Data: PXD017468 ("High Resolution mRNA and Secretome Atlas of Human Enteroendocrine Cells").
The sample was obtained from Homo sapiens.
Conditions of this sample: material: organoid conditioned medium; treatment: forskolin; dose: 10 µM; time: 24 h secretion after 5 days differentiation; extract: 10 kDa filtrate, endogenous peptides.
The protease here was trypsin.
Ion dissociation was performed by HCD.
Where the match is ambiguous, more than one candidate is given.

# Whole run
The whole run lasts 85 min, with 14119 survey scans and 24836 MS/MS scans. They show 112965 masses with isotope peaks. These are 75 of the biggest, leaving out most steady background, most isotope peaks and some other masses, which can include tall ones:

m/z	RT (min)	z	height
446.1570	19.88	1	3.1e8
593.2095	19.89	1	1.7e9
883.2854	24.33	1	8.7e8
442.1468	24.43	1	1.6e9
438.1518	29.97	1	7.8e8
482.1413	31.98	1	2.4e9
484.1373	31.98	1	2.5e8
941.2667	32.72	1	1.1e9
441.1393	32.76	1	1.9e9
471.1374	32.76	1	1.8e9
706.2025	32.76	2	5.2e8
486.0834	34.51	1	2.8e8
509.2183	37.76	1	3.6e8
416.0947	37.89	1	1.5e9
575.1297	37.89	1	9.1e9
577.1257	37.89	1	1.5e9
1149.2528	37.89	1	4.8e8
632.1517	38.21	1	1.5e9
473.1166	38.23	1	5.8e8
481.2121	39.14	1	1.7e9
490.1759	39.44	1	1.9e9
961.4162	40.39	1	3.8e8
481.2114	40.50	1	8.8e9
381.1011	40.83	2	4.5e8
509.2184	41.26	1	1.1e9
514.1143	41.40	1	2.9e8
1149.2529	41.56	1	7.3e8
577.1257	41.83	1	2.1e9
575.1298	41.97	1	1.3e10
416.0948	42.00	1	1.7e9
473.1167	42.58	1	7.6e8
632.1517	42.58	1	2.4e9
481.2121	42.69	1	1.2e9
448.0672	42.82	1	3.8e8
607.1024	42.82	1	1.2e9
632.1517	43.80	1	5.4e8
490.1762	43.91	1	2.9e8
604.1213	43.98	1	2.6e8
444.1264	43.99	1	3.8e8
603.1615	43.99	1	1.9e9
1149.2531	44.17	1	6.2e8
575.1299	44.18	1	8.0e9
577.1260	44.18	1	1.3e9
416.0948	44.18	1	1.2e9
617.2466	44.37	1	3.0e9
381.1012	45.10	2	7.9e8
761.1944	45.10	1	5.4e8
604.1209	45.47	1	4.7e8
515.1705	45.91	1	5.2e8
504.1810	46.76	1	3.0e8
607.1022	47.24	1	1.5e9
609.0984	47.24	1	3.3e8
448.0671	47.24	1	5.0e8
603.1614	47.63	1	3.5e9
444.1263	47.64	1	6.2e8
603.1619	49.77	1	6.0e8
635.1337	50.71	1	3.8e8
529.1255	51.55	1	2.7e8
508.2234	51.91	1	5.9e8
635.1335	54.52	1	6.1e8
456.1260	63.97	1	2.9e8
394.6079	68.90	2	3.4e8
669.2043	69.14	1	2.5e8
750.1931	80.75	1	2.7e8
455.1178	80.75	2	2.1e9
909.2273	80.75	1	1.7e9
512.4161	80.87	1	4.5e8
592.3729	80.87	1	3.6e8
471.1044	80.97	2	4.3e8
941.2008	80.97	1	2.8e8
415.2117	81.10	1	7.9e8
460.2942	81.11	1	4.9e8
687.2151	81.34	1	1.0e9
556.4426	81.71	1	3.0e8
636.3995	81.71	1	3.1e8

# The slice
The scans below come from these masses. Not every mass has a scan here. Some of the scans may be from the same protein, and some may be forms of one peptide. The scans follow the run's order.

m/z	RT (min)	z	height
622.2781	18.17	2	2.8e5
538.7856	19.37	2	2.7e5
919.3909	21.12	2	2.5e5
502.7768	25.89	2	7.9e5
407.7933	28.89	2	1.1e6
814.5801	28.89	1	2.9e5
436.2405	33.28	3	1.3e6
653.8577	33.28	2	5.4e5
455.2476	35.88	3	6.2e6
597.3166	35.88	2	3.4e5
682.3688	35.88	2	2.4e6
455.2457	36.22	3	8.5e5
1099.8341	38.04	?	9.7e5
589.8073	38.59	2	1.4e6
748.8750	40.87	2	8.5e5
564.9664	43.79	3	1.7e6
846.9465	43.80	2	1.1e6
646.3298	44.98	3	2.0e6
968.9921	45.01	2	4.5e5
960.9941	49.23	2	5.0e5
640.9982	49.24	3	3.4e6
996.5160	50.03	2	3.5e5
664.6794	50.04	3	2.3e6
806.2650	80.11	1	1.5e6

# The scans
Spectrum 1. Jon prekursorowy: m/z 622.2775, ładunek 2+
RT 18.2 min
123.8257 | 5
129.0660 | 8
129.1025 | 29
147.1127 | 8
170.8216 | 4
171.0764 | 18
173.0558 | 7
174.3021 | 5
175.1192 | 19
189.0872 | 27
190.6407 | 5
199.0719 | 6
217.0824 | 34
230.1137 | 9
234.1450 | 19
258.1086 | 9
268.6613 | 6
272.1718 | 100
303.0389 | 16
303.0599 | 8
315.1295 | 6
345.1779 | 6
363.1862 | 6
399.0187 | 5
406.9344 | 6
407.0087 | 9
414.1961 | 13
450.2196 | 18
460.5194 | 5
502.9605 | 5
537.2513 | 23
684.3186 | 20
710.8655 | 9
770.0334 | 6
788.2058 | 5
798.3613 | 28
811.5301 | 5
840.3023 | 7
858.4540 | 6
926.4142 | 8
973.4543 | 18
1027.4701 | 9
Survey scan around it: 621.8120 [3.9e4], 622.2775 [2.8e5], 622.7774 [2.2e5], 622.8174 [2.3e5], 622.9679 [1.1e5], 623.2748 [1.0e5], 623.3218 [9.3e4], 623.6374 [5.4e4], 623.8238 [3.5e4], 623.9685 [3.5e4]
Putative peptide: TDTQNFSSESK
Match confidence: 99%
From: Insulin-like growth factor-binding protein 3 (IGFBP3, P17936)
Peak identities: b2 217.0824, y1-18 129.1025, y7 798.3613, a2 189.0872, y5 537.2513, y6 684.3186, y2 234.1450, y4 450.2196, y9 1027.4701, y1 147.1127, y8 926.4142, y3 363.1862, b2-18 199.0719, y3-18 345.1779

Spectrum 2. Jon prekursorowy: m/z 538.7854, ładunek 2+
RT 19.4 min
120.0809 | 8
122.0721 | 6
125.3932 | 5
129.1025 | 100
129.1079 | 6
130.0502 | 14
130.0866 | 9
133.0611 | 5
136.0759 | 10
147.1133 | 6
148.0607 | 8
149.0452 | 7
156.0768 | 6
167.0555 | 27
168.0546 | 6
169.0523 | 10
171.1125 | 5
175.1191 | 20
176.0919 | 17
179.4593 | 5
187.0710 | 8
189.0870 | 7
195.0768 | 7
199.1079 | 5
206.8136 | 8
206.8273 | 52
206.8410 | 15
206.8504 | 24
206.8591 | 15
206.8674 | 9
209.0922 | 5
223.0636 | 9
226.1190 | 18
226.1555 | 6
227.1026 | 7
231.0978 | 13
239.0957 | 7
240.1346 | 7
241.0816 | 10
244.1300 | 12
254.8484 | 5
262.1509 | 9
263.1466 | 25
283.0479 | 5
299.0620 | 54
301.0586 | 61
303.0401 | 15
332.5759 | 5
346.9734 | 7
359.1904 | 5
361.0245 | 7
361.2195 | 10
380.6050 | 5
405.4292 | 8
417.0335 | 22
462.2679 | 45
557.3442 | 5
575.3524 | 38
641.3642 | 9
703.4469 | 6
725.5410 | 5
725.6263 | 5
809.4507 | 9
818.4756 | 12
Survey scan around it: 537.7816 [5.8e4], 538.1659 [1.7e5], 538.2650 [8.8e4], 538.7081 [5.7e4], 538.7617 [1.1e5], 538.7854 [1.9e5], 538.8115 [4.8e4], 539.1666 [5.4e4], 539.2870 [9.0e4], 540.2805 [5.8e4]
Putative peptide: EEDKLTVSR
Match confidence: 99%
From: ATP synthase F(1) complex subunit beta, mitochondrial (ATP5F1B, P06576)
Peak identities: y4 462.2679, y5 575.3524, y1 175.1191, a2 231.0978, y7 818.4756, y3 361.2195, b2-18 241.0816, y2 262.1509, y6 703.4469, y5-18 557.3442

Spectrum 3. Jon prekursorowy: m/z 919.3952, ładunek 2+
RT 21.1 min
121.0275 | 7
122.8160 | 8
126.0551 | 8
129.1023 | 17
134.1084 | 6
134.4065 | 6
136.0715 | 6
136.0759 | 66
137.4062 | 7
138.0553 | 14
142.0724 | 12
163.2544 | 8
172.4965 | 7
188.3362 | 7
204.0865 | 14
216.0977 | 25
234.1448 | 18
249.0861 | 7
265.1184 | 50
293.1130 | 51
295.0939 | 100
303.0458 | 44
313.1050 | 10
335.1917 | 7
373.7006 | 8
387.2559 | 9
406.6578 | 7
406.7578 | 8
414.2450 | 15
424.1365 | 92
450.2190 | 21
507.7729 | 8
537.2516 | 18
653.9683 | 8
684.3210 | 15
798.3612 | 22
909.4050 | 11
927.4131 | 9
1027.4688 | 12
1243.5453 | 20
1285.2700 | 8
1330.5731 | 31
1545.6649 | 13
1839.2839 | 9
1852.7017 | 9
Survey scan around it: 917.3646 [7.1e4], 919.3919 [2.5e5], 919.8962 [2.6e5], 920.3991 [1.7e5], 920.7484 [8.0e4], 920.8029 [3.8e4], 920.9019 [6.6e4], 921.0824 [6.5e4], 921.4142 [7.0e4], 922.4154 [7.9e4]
Compared with scan 1, the neutral mass is about 594.24 Da heavier. Recurring here: scan 1's y2, y4, y5, y6, y7 and y9.
Putative peptide: YESQSTDTQNFSSESK
Match confidence: 99%
From: Insulin-like growth factor-binding protein 3 (IGFBP3, P17936)
Peak identities: Imm-Y 136.0759, b2 293.1130, a2 265.1184, y12 1330.5731, int(SQ) 216.0977, y7 798.3612, y4 450.2190, y11 1243.5453, y2 234.1448, y5 537.2516, y1-18 129.1023, y6 684.3210, y14 1545.6649, y9 1027.4688

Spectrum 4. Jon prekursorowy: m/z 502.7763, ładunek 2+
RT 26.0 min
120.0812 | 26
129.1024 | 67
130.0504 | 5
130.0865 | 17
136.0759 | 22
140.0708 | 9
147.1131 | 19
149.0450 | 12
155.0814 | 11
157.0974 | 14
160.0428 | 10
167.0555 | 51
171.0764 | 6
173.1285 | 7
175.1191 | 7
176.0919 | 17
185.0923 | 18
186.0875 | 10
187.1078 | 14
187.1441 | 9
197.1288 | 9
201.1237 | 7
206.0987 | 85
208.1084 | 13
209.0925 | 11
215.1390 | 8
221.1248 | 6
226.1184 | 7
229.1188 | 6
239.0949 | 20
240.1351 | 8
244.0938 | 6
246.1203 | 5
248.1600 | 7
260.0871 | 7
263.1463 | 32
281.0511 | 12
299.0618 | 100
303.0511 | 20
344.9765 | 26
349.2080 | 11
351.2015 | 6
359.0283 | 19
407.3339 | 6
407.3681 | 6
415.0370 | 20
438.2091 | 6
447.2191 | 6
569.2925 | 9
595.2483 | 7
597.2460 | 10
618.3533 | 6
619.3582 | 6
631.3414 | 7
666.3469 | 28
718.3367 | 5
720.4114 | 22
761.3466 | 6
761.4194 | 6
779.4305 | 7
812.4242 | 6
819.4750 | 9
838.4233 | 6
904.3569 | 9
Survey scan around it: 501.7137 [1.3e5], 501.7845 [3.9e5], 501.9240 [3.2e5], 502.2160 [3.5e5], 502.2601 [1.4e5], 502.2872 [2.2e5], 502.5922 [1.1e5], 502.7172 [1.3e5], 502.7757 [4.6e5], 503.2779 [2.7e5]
Putative peptide: QPLPGYTTK
Match confidence: 99%
From: Insulin-like growth factor-binding protein 3 (IGFBP3, P17936)
Peak identities: y1-18 129.1024, y6 666.3469, Imm-Y 136.0759, y1 147.1131, y1-17 130.0865, b2-18 208.1084, b2-17 209.0925, y3 349.2080, y5 569.2925, y7 779.4305, y2 248.1600, b2 226.1184, y7-18 761.4194

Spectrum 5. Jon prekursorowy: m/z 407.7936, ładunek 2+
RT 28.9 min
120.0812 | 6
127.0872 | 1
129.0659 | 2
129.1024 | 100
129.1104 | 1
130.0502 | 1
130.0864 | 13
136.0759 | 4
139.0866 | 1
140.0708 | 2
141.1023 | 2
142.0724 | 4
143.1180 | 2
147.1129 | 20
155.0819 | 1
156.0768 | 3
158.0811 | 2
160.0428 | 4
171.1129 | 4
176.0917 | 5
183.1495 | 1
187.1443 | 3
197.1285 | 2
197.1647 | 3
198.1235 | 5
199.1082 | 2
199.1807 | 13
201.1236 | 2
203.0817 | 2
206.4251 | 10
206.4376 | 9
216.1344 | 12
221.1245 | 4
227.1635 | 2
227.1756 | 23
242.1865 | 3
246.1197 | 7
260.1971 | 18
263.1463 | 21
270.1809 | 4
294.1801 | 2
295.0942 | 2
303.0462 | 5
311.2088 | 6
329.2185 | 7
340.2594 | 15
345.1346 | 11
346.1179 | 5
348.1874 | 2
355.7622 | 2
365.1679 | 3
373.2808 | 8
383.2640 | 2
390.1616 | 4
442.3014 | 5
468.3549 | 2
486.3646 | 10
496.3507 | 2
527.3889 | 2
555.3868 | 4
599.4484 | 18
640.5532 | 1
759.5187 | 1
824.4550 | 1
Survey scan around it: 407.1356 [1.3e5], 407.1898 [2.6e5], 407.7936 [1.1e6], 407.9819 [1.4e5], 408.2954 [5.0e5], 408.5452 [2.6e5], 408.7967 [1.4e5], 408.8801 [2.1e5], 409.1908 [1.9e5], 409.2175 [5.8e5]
Putative peptide: SKIIIIK
Match confidence: 99%
From: Insulin-like growth factor-binding protein 3 (IGFBP3, P17936) (or a close relative)
Peak identities: y1-18 129.1024, y1 147.1129, y2 260.1971, y5 599.4484, int(III) 340.2594, y1-17 130.0864, b2 216.1344, y4 486.3646, y3 373.2808, b3 329.2185, b3-18 311.2088, b2-18 198.1235, b4 442.3014, b5 555.3868, y2-18 242.1865, y4-18 468.3549, a5 527.3889, y6-17^2 355.7622, b2-17 199.1082

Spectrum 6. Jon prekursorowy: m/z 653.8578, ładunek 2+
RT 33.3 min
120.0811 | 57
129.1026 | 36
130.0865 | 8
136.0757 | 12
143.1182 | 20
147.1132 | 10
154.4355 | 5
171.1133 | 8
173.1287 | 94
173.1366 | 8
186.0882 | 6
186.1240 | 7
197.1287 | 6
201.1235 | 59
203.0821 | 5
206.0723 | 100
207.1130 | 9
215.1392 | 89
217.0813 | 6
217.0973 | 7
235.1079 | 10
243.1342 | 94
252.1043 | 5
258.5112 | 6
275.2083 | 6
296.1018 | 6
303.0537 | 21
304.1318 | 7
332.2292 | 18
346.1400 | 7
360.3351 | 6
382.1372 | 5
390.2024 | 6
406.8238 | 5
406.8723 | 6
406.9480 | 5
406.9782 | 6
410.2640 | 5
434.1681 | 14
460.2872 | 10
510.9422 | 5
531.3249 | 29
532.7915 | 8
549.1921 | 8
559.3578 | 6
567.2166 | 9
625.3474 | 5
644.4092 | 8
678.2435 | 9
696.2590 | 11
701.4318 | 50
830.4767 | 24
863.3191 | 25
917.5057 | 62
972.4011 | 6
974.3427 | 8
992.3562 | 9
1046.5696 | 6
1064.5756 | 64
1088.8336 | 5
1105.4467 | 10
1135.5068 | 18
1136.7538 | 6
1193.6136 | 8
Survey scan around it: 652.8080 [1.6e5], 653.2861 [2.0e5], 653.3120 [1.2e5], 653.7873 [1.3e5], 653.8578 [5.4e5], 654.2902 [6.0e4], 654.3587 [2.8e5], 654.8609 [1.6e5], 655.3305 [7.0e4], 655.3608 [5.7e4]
Putative peptide: LEFSEGLAQGKK
Match confidence: 99%
From: Noggin (NOG, Q13253)
Peak identities: b2 243.1342, a2 215.1392, y10 1064.5756, y9 917.5057, Imm-F 120.0811, y7 701.4318, y1-18 129.1026, y5 531.3249, y8 830.4767, int(GL-28) 143.1182, y3 332.2292, y4 460.2872, y1 147.1132, int(FS) 235.1079, int(FS-28) 207.1130, y10^2 532.7915, int(GL) 171.1133, y6 644.4092, y1-17 130.0865, y11 1193.6136, int(GK) 186.1240, int(FS-18) 217.0973, int(SE) 217.0813, y10-18 1046.5696, b3 390.2024, int(QG) 186.0882, y2 275.2083

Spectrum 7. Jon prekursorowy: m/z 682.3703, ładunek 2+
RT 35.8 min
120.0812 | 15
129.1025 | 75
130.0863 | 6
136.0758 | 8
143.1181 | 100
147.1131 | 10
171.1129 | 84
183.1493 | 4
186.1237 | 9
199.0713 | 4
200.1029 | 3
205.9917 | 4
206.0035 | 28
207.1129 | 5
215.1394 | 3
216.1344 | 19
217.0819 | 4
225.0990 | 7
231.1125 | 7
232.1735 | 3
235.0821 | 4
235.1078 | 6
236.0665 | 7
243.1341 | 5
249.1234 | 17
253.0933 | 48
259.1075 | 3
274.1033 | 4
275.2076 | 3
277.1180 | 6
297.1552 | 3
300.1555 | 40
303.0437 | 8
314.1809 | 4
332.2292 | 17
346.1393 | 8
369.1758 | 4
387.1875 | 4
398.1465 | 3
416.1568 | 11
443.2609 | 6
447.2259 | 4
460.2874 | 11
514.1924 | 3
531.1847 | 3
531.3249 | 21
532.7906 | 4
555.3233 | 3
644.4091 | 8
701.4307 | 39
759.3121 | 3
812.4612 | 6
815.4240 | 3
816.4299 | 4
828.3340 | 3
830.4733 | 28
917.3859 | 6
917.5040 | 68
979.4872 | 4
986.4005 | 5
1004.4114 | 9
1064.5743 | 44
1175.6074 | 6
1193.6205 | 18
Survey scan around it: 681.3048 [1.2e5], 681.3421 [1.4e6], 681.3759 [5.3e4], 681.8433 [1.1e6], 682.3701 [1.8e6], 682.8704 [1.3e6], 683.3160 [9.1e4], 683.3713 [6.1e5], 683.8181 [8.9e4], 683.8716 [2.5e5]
Compared with scan 6, this peptide measures about 57.03 Da heavier. The peaks in common include scan 6's y5, y6, y7, y8, y9, y10, y10^2 and y11. Shifted by that mass: that scan's b2 to 300.1555 (b3 here), b3 to 447.2259 (b4 here).
Putative peptide: GLEFSEGLAQGKK
Match confidence: 99%
From: Noggin (NOG, Q13253)
Peak identities: a2 143.1181, b2 171.1129, y1-18 129.1025, y9 917.5040, y10 1064.5743, b3 300.1555, y7 701.4307, y8 830.4733, y5 531.3249, y11 1193.6205, int(EF-28) 249.1234, y3 332.2292, Imm-F 120.0812, y4 460.2874, y1 147.1131, int(GK) 186.1237, y6 644.4091, int(FS) 235.1078, int(EF) 277.1180, y1-17 130.0863, y4-17 443.2609, y8-18 812.4612, y11-18 1175.6074, int(FS-28) 207.1129, int(LE) 243.1341, int(SEGL) 387.1875, int(SE-18) 199.0713, int(QGK) 314.1809, y10^2 532.7906, int(SE) 217.0819, int(SEG) 274.1033, b4 447.2259, int(AQ) 200.1029, int(LE-28) 215.1394, int(EF-18) 259.1075, y2 275.2076

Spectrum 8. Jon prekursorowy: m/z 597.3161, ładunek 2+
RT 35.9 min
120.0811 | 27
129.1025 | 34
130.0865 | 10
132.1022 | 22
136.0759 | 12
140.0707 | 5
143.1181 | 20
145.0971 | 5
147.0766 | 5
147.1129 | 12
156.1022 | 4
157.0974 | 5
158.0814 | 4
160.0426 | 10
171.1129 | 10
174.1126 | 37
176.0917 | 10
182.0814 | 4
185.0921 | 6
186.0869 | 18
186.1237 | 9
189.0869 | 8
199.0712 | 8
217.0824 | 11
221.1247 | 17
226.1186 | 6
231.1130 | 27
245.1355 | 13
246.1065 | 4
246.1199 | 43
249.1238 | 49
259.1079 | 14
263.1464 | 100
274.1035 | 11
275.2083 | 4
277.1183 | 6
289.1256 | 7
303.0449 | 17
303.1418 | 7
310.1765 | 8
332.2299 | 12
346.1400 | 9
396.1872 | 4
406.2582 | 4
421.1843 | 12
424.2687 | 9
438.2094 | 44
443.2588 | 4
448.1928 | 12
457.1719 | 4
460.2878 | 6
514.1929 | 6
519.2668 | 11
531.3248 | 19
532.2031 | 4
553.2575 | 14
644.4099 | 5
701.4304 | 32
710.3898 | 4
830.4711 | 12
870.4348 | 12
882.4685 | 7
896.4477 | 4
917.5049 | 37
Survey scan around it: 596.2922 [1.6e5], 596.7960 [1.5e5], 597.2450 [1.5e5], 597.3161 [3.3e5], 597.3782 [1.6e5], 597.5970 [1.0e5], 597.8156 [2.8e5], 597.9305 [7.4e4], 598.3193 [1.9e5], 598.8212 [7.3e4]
Compared with scan 6, the neutral mass is about 113.08 Da lighter. Shared peaks include scan 6's y2, y3, y4, y5, y6, y7, y8 and y9. Moved by the same mass: scan 6's b3 to 277.1183 (b2 here).
Putative peptide: EFSEGLAQGKK
Match confidence: 99%
From: Noggin (NOG, Q13253)
Peak identities: a2 249.1238, y9 917.5049, y1-18 129.1025, y7 701.4304, Imm-F 120.0811, y5 531.3248, b2-18 259.1079, y8 830.4711, y3 332.2299, y1 147.1129, int(SEG) 274.1035, y1-17 130.0865, b3-18 346.1400, b2 277.1183, y4 460.2878, y6 644.4099, b5-18 532.2031, y2 275.2083, y4-17 443.2588

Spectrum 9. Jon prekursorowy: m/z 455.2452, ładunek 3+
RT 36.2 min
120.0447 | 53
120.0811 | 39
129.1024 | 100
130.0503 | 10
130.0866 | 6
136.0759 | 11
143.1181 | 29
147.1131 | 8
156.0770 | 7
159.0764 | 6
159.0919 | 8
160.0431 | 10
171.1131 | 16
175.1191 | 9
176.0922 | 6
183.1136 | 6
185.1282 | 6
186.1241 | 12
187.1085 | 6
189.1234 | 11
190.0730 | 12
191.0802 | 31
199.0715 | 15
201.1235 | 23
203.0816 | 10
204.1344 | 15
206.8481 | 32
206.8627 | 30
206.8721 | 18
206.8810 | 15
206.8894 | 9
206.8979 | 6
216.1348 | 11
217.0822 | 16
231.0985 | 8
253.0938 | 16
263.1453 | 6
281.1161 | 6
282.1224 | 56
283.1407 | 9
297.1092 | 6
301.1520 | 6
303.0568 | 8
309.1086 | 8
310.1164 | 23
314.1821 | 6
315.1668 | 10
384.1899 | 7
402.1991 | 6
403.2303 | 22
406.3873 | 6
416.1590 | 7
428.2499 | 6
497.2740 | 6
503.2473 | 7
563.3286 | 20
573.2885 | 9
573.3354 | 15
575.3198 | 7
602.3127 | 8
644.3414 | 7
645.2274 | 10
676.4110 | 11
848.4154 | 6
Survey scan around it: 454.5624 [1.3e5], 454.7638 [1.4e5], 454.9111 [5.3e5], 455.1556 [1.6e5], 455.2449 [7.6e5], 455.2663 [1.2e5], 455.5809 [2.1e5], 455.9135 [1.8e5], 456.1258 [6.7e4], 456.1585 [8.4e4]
Putative peptide: KGLEFSEGLAQGK
Match confidence: 99%
From: Noggin (NOG, Q13253)
Peak identities: y1-18 129.1024, Imm-F 120.0811, y4 403.2303, y2 204.1344, y6 573.3354, b2 186.1241, y3-17 315.1668, y1 147.1131, b6-18 644.3414, b5 575.3198, y3-18 314.1821, y2-17 187.1085, b8 848.4154, y1-17 130.0866, b4 428.2499

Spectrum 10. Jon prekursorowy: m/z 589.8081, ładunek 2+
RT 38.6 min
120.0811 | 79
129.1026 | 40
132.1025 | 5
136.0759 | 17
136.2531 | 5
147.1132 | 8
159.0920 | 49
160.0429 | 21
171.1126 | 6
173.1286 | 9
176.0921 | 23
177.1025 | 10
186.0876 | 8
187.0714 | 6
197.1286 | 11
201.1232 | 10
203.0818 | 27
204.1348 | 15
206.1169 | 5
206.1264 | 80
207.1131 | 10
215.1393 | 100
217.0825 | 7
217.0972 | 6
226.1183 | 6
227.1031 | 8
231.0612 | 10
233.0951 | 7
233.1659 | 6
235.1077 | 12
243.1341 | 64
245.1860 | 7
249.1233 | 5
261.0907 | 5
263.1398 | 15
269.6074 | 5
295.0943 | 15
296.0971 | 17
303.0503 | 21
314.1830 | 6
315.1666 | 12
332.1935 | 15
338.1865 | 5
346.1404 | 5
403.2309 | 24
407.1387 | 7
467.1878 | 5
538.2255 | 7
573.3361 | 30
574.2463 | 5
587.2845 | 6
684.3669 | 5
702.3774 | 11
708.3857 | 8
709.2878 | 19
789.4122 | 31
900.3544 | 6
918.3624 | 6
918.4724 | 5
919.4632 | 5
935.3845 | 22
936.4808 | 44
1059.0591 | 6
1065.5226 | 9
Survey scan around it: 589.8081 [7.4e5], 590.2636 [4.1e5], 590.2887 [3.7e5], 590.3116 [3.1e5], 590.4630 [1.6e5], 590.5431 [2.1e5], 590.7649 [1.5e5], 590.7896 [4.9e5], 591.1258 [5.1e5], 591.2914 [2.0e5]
Against scan 6, the neutral mass is about 128.10 Da lighter. Shared peaks include scan 6's b2 and y1. Shifted by that mass: that scan's y3 to 204.1348 (y2 here), y4 to 332.1935 (y3 here), y5 to 403.2309 (y4 here), y7 to 573.3361 (y6 here), y8 to 702.3774 (y7 here).
Putative peptide: LEFSEGLAQGK
Match confidence: 99%
From: Noggin (NOG, Q13253)
Peak identities: a2 215.1393, Imm-F 120.0811, b2 243.1341, y9 936.4808, y1-18 129.1026, y8 789.4122, y6 573.3361, y4 403.2309, y3 332.1935, y2 204.1348, y3-17 315.1666, int(FS) 235.1077, y7 702.3774, int(FS-28) 207.1131, y10 1065.5226, y1 147.1132, int(QG) 186.0876, int(SE) 217.0825, y3-18 314.1830, int(EG) 187.0714, int(FS-18) 217.0972, int(GL) 171.1126, y7-18 684.3669, y9-18 918.4724

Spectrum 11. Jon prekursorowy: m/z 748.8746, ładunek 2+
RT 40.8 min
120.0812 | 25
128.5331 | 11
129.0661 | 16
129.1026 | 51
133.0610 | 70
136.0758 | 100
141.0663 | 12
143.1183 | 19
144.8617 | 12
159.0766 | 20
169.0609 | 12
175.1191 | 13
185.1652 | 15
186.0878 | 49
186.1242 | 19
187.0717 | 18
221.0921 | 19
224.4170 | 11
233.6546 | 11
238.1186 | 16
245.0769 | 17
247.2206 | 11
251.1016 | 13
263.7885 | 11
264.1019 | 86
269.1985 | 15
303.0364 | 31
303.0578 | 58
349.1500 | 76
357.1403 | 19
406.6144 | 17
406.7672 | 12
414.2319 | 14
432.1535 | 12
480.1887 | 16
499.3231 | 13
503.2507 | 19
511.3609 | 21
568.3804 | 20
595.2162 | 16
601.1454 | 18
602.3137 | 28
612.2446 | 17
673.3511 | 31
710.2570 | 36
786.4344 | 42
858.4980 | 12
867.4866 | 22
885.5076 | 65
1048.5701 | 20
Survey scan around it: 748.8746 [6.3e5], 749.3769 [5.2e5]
Putative peptide: DATSKVALVYGQMN
Match confidence: 99%
From: ATP synthase F(1) complex subunit beta, mitochondrial (ATP5F1B, P06576)
Peak identities: Imm-Y 136.0758, y2 264.1019, int(YGQ) 349.1500, y1 133.0610, b9 885.5076, int(GQ) 186.0878, b8 786.4344, b7 673.3511, b6 602.3137, b9-18 867.4866, b10 1048.5701, a2 159.0766, b5 503.2507, int(YG) 221.0921, b4-18 357.1403, b2 187.0717, y5 612.2446, int(YGQM) 480.1887, y5-17 595.2162, b2-18 169.0609, y4-17 432.1535

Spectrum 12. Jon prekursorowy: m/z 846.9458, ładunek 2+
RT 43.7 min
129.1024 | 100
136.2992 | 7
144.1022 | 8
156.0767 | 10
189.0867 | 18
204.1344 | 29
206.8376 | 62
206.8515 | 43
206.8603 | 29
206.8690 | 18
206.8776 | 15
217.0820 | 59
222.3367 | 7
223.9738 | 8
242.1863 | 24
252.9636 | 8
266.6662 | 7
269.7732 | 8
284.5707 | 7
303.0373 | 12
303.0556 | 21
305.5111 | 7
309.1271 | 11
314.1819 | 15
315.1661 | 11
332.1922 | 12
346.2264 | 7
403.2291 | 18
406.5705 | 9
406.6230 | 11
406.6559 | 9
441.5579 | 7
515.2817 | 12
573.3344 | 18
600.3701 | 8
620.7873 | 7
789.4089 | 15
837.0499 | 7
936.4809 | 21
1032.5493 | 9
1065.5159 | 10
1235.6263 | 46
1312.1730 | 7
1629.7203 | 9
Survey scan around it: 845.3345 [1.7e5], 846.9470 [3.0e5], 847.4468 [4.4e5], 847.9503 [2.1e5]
Against scan 9, this peptide measures about 329.16 Da heavier. Shared peaks include that scan's y2, y4 and y6. Moved by the same mass: scan 9's b2 to 515.2817 (b5 here).
Putative peptide: SEIKGLEFSEGLAQGK
Match confidence: 99%
From: Noggin (NOG, Q13253)
Peak identities: y1-18 129.1024, b2 217.0820, y12 1235.6263, y2 204.1344, y9 936.4809, y4 403.2291, y6 573.3344, a2 189.0867, y8 789.4089, y3-18 314.1819, b5 515.2817, y3 332.1922, y3-17 315.1661, y10 1065.5159

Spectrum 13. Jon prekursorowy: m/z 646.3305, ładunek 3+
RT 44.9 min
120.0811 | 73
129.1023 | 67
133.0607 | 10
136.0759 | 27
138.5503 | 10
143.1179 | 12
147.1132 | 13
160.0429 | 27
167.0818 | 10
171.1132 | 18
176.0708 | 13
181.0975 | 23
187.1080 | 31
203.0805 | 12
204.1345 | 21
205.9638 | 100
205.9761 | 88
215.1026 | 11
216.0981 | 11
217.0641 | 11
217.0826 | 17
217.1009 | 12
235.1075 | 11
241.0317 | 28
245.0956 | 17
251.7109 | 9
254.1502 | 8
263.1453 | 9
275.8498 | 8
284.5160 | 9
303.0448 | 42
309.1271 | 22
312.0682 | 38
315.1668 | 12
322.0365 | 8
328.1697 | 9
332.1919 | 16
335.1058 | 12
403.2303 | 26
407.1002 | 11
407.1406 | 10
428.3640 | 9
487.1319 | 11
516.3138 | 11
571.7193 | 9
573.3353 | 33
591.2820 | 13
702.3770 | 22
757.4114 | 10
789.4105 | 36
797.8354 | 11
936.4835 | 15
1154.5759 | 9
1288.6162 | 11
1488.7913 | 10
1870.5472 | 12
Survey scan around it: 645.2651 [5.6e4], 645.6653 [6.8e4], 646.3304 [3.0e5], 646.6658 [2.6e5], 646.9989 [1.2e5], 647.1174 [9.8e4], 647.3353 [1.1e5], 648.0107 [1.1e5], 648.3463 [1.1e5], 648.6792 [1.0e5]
Relative to scan 12, the neutral mass is about 244.09 Da heavier. Recurring here: that scan's y2, y3, y4, y6, y8 and y9.
Putative peptide: M[+15.9949]PSEIKGLEFSEGLAQGK
Match confidence: 98%
From: Noggin (NOG, Q13253)
Peak identities: Imm-F 120.0811, y1-18 129.1023, y8 789.4105, y6 573.3353, y2-17 187.1080, y4 403.2303, b2-64 181.0975, y7 702.3770, y2 204.1345, b2 245.0956, y3 332.1919, y9 936.4835, y1 147.1132, a2 217.1009, y3-17 315.1668, y5 516.3138

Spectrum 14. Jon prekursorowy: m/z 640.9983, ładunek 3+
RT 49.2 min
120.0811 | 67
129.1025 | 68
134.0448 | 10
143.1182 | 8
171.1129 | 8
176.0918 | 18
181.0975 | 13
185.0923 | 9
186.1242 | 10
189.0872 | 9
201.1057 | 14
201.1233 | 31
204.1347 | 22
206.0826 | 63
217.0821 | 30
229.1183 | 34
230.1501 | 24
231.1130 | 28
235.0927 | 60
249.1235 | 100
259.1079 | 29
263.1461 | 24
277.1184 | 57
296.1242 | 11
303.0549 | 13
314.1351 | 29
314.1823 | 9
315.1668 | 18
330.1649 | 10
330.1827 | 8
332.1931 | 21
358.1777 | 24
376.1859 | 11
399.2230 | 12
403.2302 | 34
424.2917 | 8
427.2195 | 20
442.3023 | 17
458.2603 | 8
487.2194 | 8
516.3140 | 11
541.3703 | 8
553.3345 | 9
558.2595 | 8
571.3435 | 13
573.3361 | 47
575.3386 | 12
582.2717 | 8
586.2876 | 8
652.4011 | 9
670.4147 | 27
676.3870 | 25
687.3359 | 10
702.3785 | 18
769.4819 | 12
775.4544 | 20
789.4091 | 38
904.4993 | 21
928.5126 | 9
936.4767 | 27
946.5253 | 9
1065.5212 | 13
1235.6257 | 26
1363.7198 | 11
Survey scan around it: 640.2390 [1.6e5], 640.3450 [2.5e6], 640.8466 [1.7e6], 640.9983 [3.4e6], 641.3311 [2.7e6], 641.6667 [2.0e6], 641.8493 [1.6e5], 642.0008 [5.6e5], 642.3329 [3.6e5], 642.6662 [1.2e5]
Against scan 13, the neutral mass is about 16.00 Da lighter. Recurring here: that scan's y2, y3, y4, y5, y6, y7, y8 and y9.
Putative peptide: MPSEIKGLEFSEGLAQGK
Match confidence: 99%
From: Noggin (NOG, Q13253)
Peak identities: y1-18 129.1025, Imm-F 120.0811, y6 573.3361, y8 789.4091, y4 403.2302, int(PSE) 314.1351, y9 936.4767, y12 1235.6257, y2 204.1347, y3 332.1931, int(PSEI) 427.2195, y3-17 315.1668, y7 702.3785, a2 201.1057, y10 1065.5212, y5 516.3140, int(PSE-18) 296.1242, y13 1363.7198, y2-18 186.1242, int(SEI) 330.1649, y3-18 314.1823, int(SEIK) 458.2603, b5 558.2595

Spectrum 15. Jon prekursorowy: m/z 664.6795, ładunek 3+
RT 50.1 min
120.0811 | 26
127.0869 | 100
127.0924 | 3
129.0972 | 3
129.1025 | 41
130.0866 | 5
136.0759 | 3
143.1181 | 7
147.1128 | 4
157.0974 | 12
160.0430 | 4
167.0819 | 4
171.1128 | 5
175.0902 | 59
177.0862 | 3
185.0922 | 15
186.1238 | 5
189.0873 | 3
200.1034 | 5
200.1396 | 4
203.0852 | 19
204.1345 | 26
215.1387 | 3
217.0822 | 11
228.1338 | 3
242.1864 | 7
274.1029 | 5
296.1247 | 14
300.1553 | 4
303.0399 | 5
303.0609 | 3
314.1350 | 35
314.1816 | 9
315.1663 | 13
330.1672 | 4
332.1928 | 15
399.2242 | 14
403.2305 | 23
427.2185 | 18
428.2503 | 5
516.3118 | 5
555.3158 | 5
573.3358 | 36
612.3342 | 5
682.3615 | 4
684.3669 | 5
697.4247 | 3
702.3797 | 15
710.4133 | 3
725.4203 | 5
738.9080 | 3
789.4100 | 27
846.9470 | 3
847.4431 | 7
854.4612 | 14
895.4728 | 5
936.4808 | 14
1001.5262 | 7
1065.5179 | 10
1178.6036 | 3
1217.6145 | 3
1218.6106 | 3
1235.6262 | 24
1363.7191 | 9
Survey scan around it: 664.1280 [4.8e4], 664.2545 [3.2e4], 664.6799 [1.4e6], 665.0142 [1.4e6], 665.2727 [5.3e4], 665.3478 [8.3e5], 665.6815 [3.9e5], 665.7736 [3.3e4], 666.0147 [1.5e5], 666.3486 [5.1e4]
Against scan 14, this peptide measures about 71.04 Da heavier. The peaks in common include scan 14's y5, y6, y7, y8, y9, y10, y12 and y13.
Putative peptide: AMPSEIKGLEFSEGLAQGK
Match confidence: 99%
From: Noggin (NOG, Q13253)
Peak identities: a2 175.0902, y1-18 129.1025, y6 573.3358, int(PSE) 314.1350, y8 789.4100, y2 204.1345, Imm-F 120.0811, y12 1235.6262, y4 403.2305, b2 203.0852, int(PSEI) 427.2185, int(PS) 185.0922, y7 702.3797, y3 332.1928, int(PSE-18) 296.1247, y9 936.4808, y3-17 315.1663, int(PS-28) 157.0974, int(SE) 217.0822, y10 1065.5179, y3-18 314.1816, y13 1363.7191, int(GL-28) 143.1181, int(IK) 242.1864, int(GL) 171.1128, int(SEG) 274.1029, y5 516.3118, int(PSEIKG) 612.3342, y17^2 895.4728, int(AQ) 200.1034, int(EIKG) 428.2503, y7-18 684.3669, int(PSEIK) 555.3158, y2-18 186.1238, y1-17 130.0866, int(SEI) 330.1672, y1 147.1128, y13^2 682.3615, int(PS-18) 167.0819, int(GLE) 300.1553, y12-17 1218.6106, y16^2 846.9470, y14^2 738.9080, y12-18 1217.6145, y11 1178.6036, int(SE-28) 189.0873

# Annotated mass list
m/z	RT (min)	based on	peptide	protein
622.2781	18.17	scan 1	TDTQNFSSESK	IGFBP3
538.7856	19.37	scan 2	EEDKLTVSR	ATP5F1B
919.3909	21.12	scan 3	YESQSTDTQNFSSESK	IGFBP3
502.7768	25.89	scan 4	QPLPGYTTK	IGFBP3
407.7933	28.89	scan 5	SKIIIIK	IGFBP3 (or a close relative)
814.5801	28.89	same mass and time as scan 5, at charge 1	SKIIIIK	IGFBP3 (or a close relative)
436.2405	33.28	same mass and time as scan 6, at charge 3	LEFSEGLAQGKK	NOG
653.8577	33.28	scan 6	LEFSEGLAQGKK	NOG
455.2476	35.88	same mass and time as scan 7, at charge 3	GLEFSEGLAQGKK	NOG
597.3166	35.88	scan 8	EFSEGLAQGKK	NOG
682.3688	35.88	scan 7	GLEFSEGLAQGKK	NOG
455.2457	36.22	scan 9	KGLEFSEGLAQGK	NOG
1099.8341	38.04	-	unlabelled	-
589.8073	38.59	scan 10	LEFSEGLAQGK	NOG
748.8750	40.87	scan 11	DATSKVALVYGQMN	ATP5F1B
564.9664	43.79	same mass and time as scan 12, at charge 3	SEIKGLEFSEGLAQGK	NOG
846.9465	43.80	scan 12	SEIKGLEFSEGLAQGK	NOG
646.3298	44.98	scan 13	M[+15.9949]PSEIKGLEFSEGLAQGK	NOG
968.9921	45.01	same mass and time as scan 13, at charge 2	M[+15.9949]PSEIKGLEFSEGLAQGK	NOG
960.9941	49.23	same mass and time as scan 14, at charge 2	MPSEIKGLEFSEGLAQGK	NOG
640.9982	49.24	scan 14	MPSEIKGLEFSEGLAQGK	NOG
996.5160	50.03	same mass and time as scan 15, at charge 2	AMPSEIKGLEFSEGLAQGK	NOG
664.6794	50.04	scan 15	AMPSEIKGLEFSEGLAQGK	NOG
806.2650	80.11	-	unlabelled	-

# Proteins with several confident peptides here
- Scans 1, 3, 4 and 5: 4 peptides of Insulin-like growth factor-binding protein 3 (IGFBP3, P17936). These scans cover residues 170-176, 190-205 and 270-278 of its 291 residues. 1 of the peptides could also come from a close relative.
- Scans 2 and 11: 2 peptides of ATP synthase F(1) complex subunit beta, mitochondrial (ATP5F1B, P06576). These scans cover residues 260-273 and 448-456 of its 529 residues.
- Scans 6, 7, 8, 9, 10, 12, 13, 14 and 15: 8 peptides of Noggin (NOG, Q13253). These scans cover residues 115-134 of its 232 residues.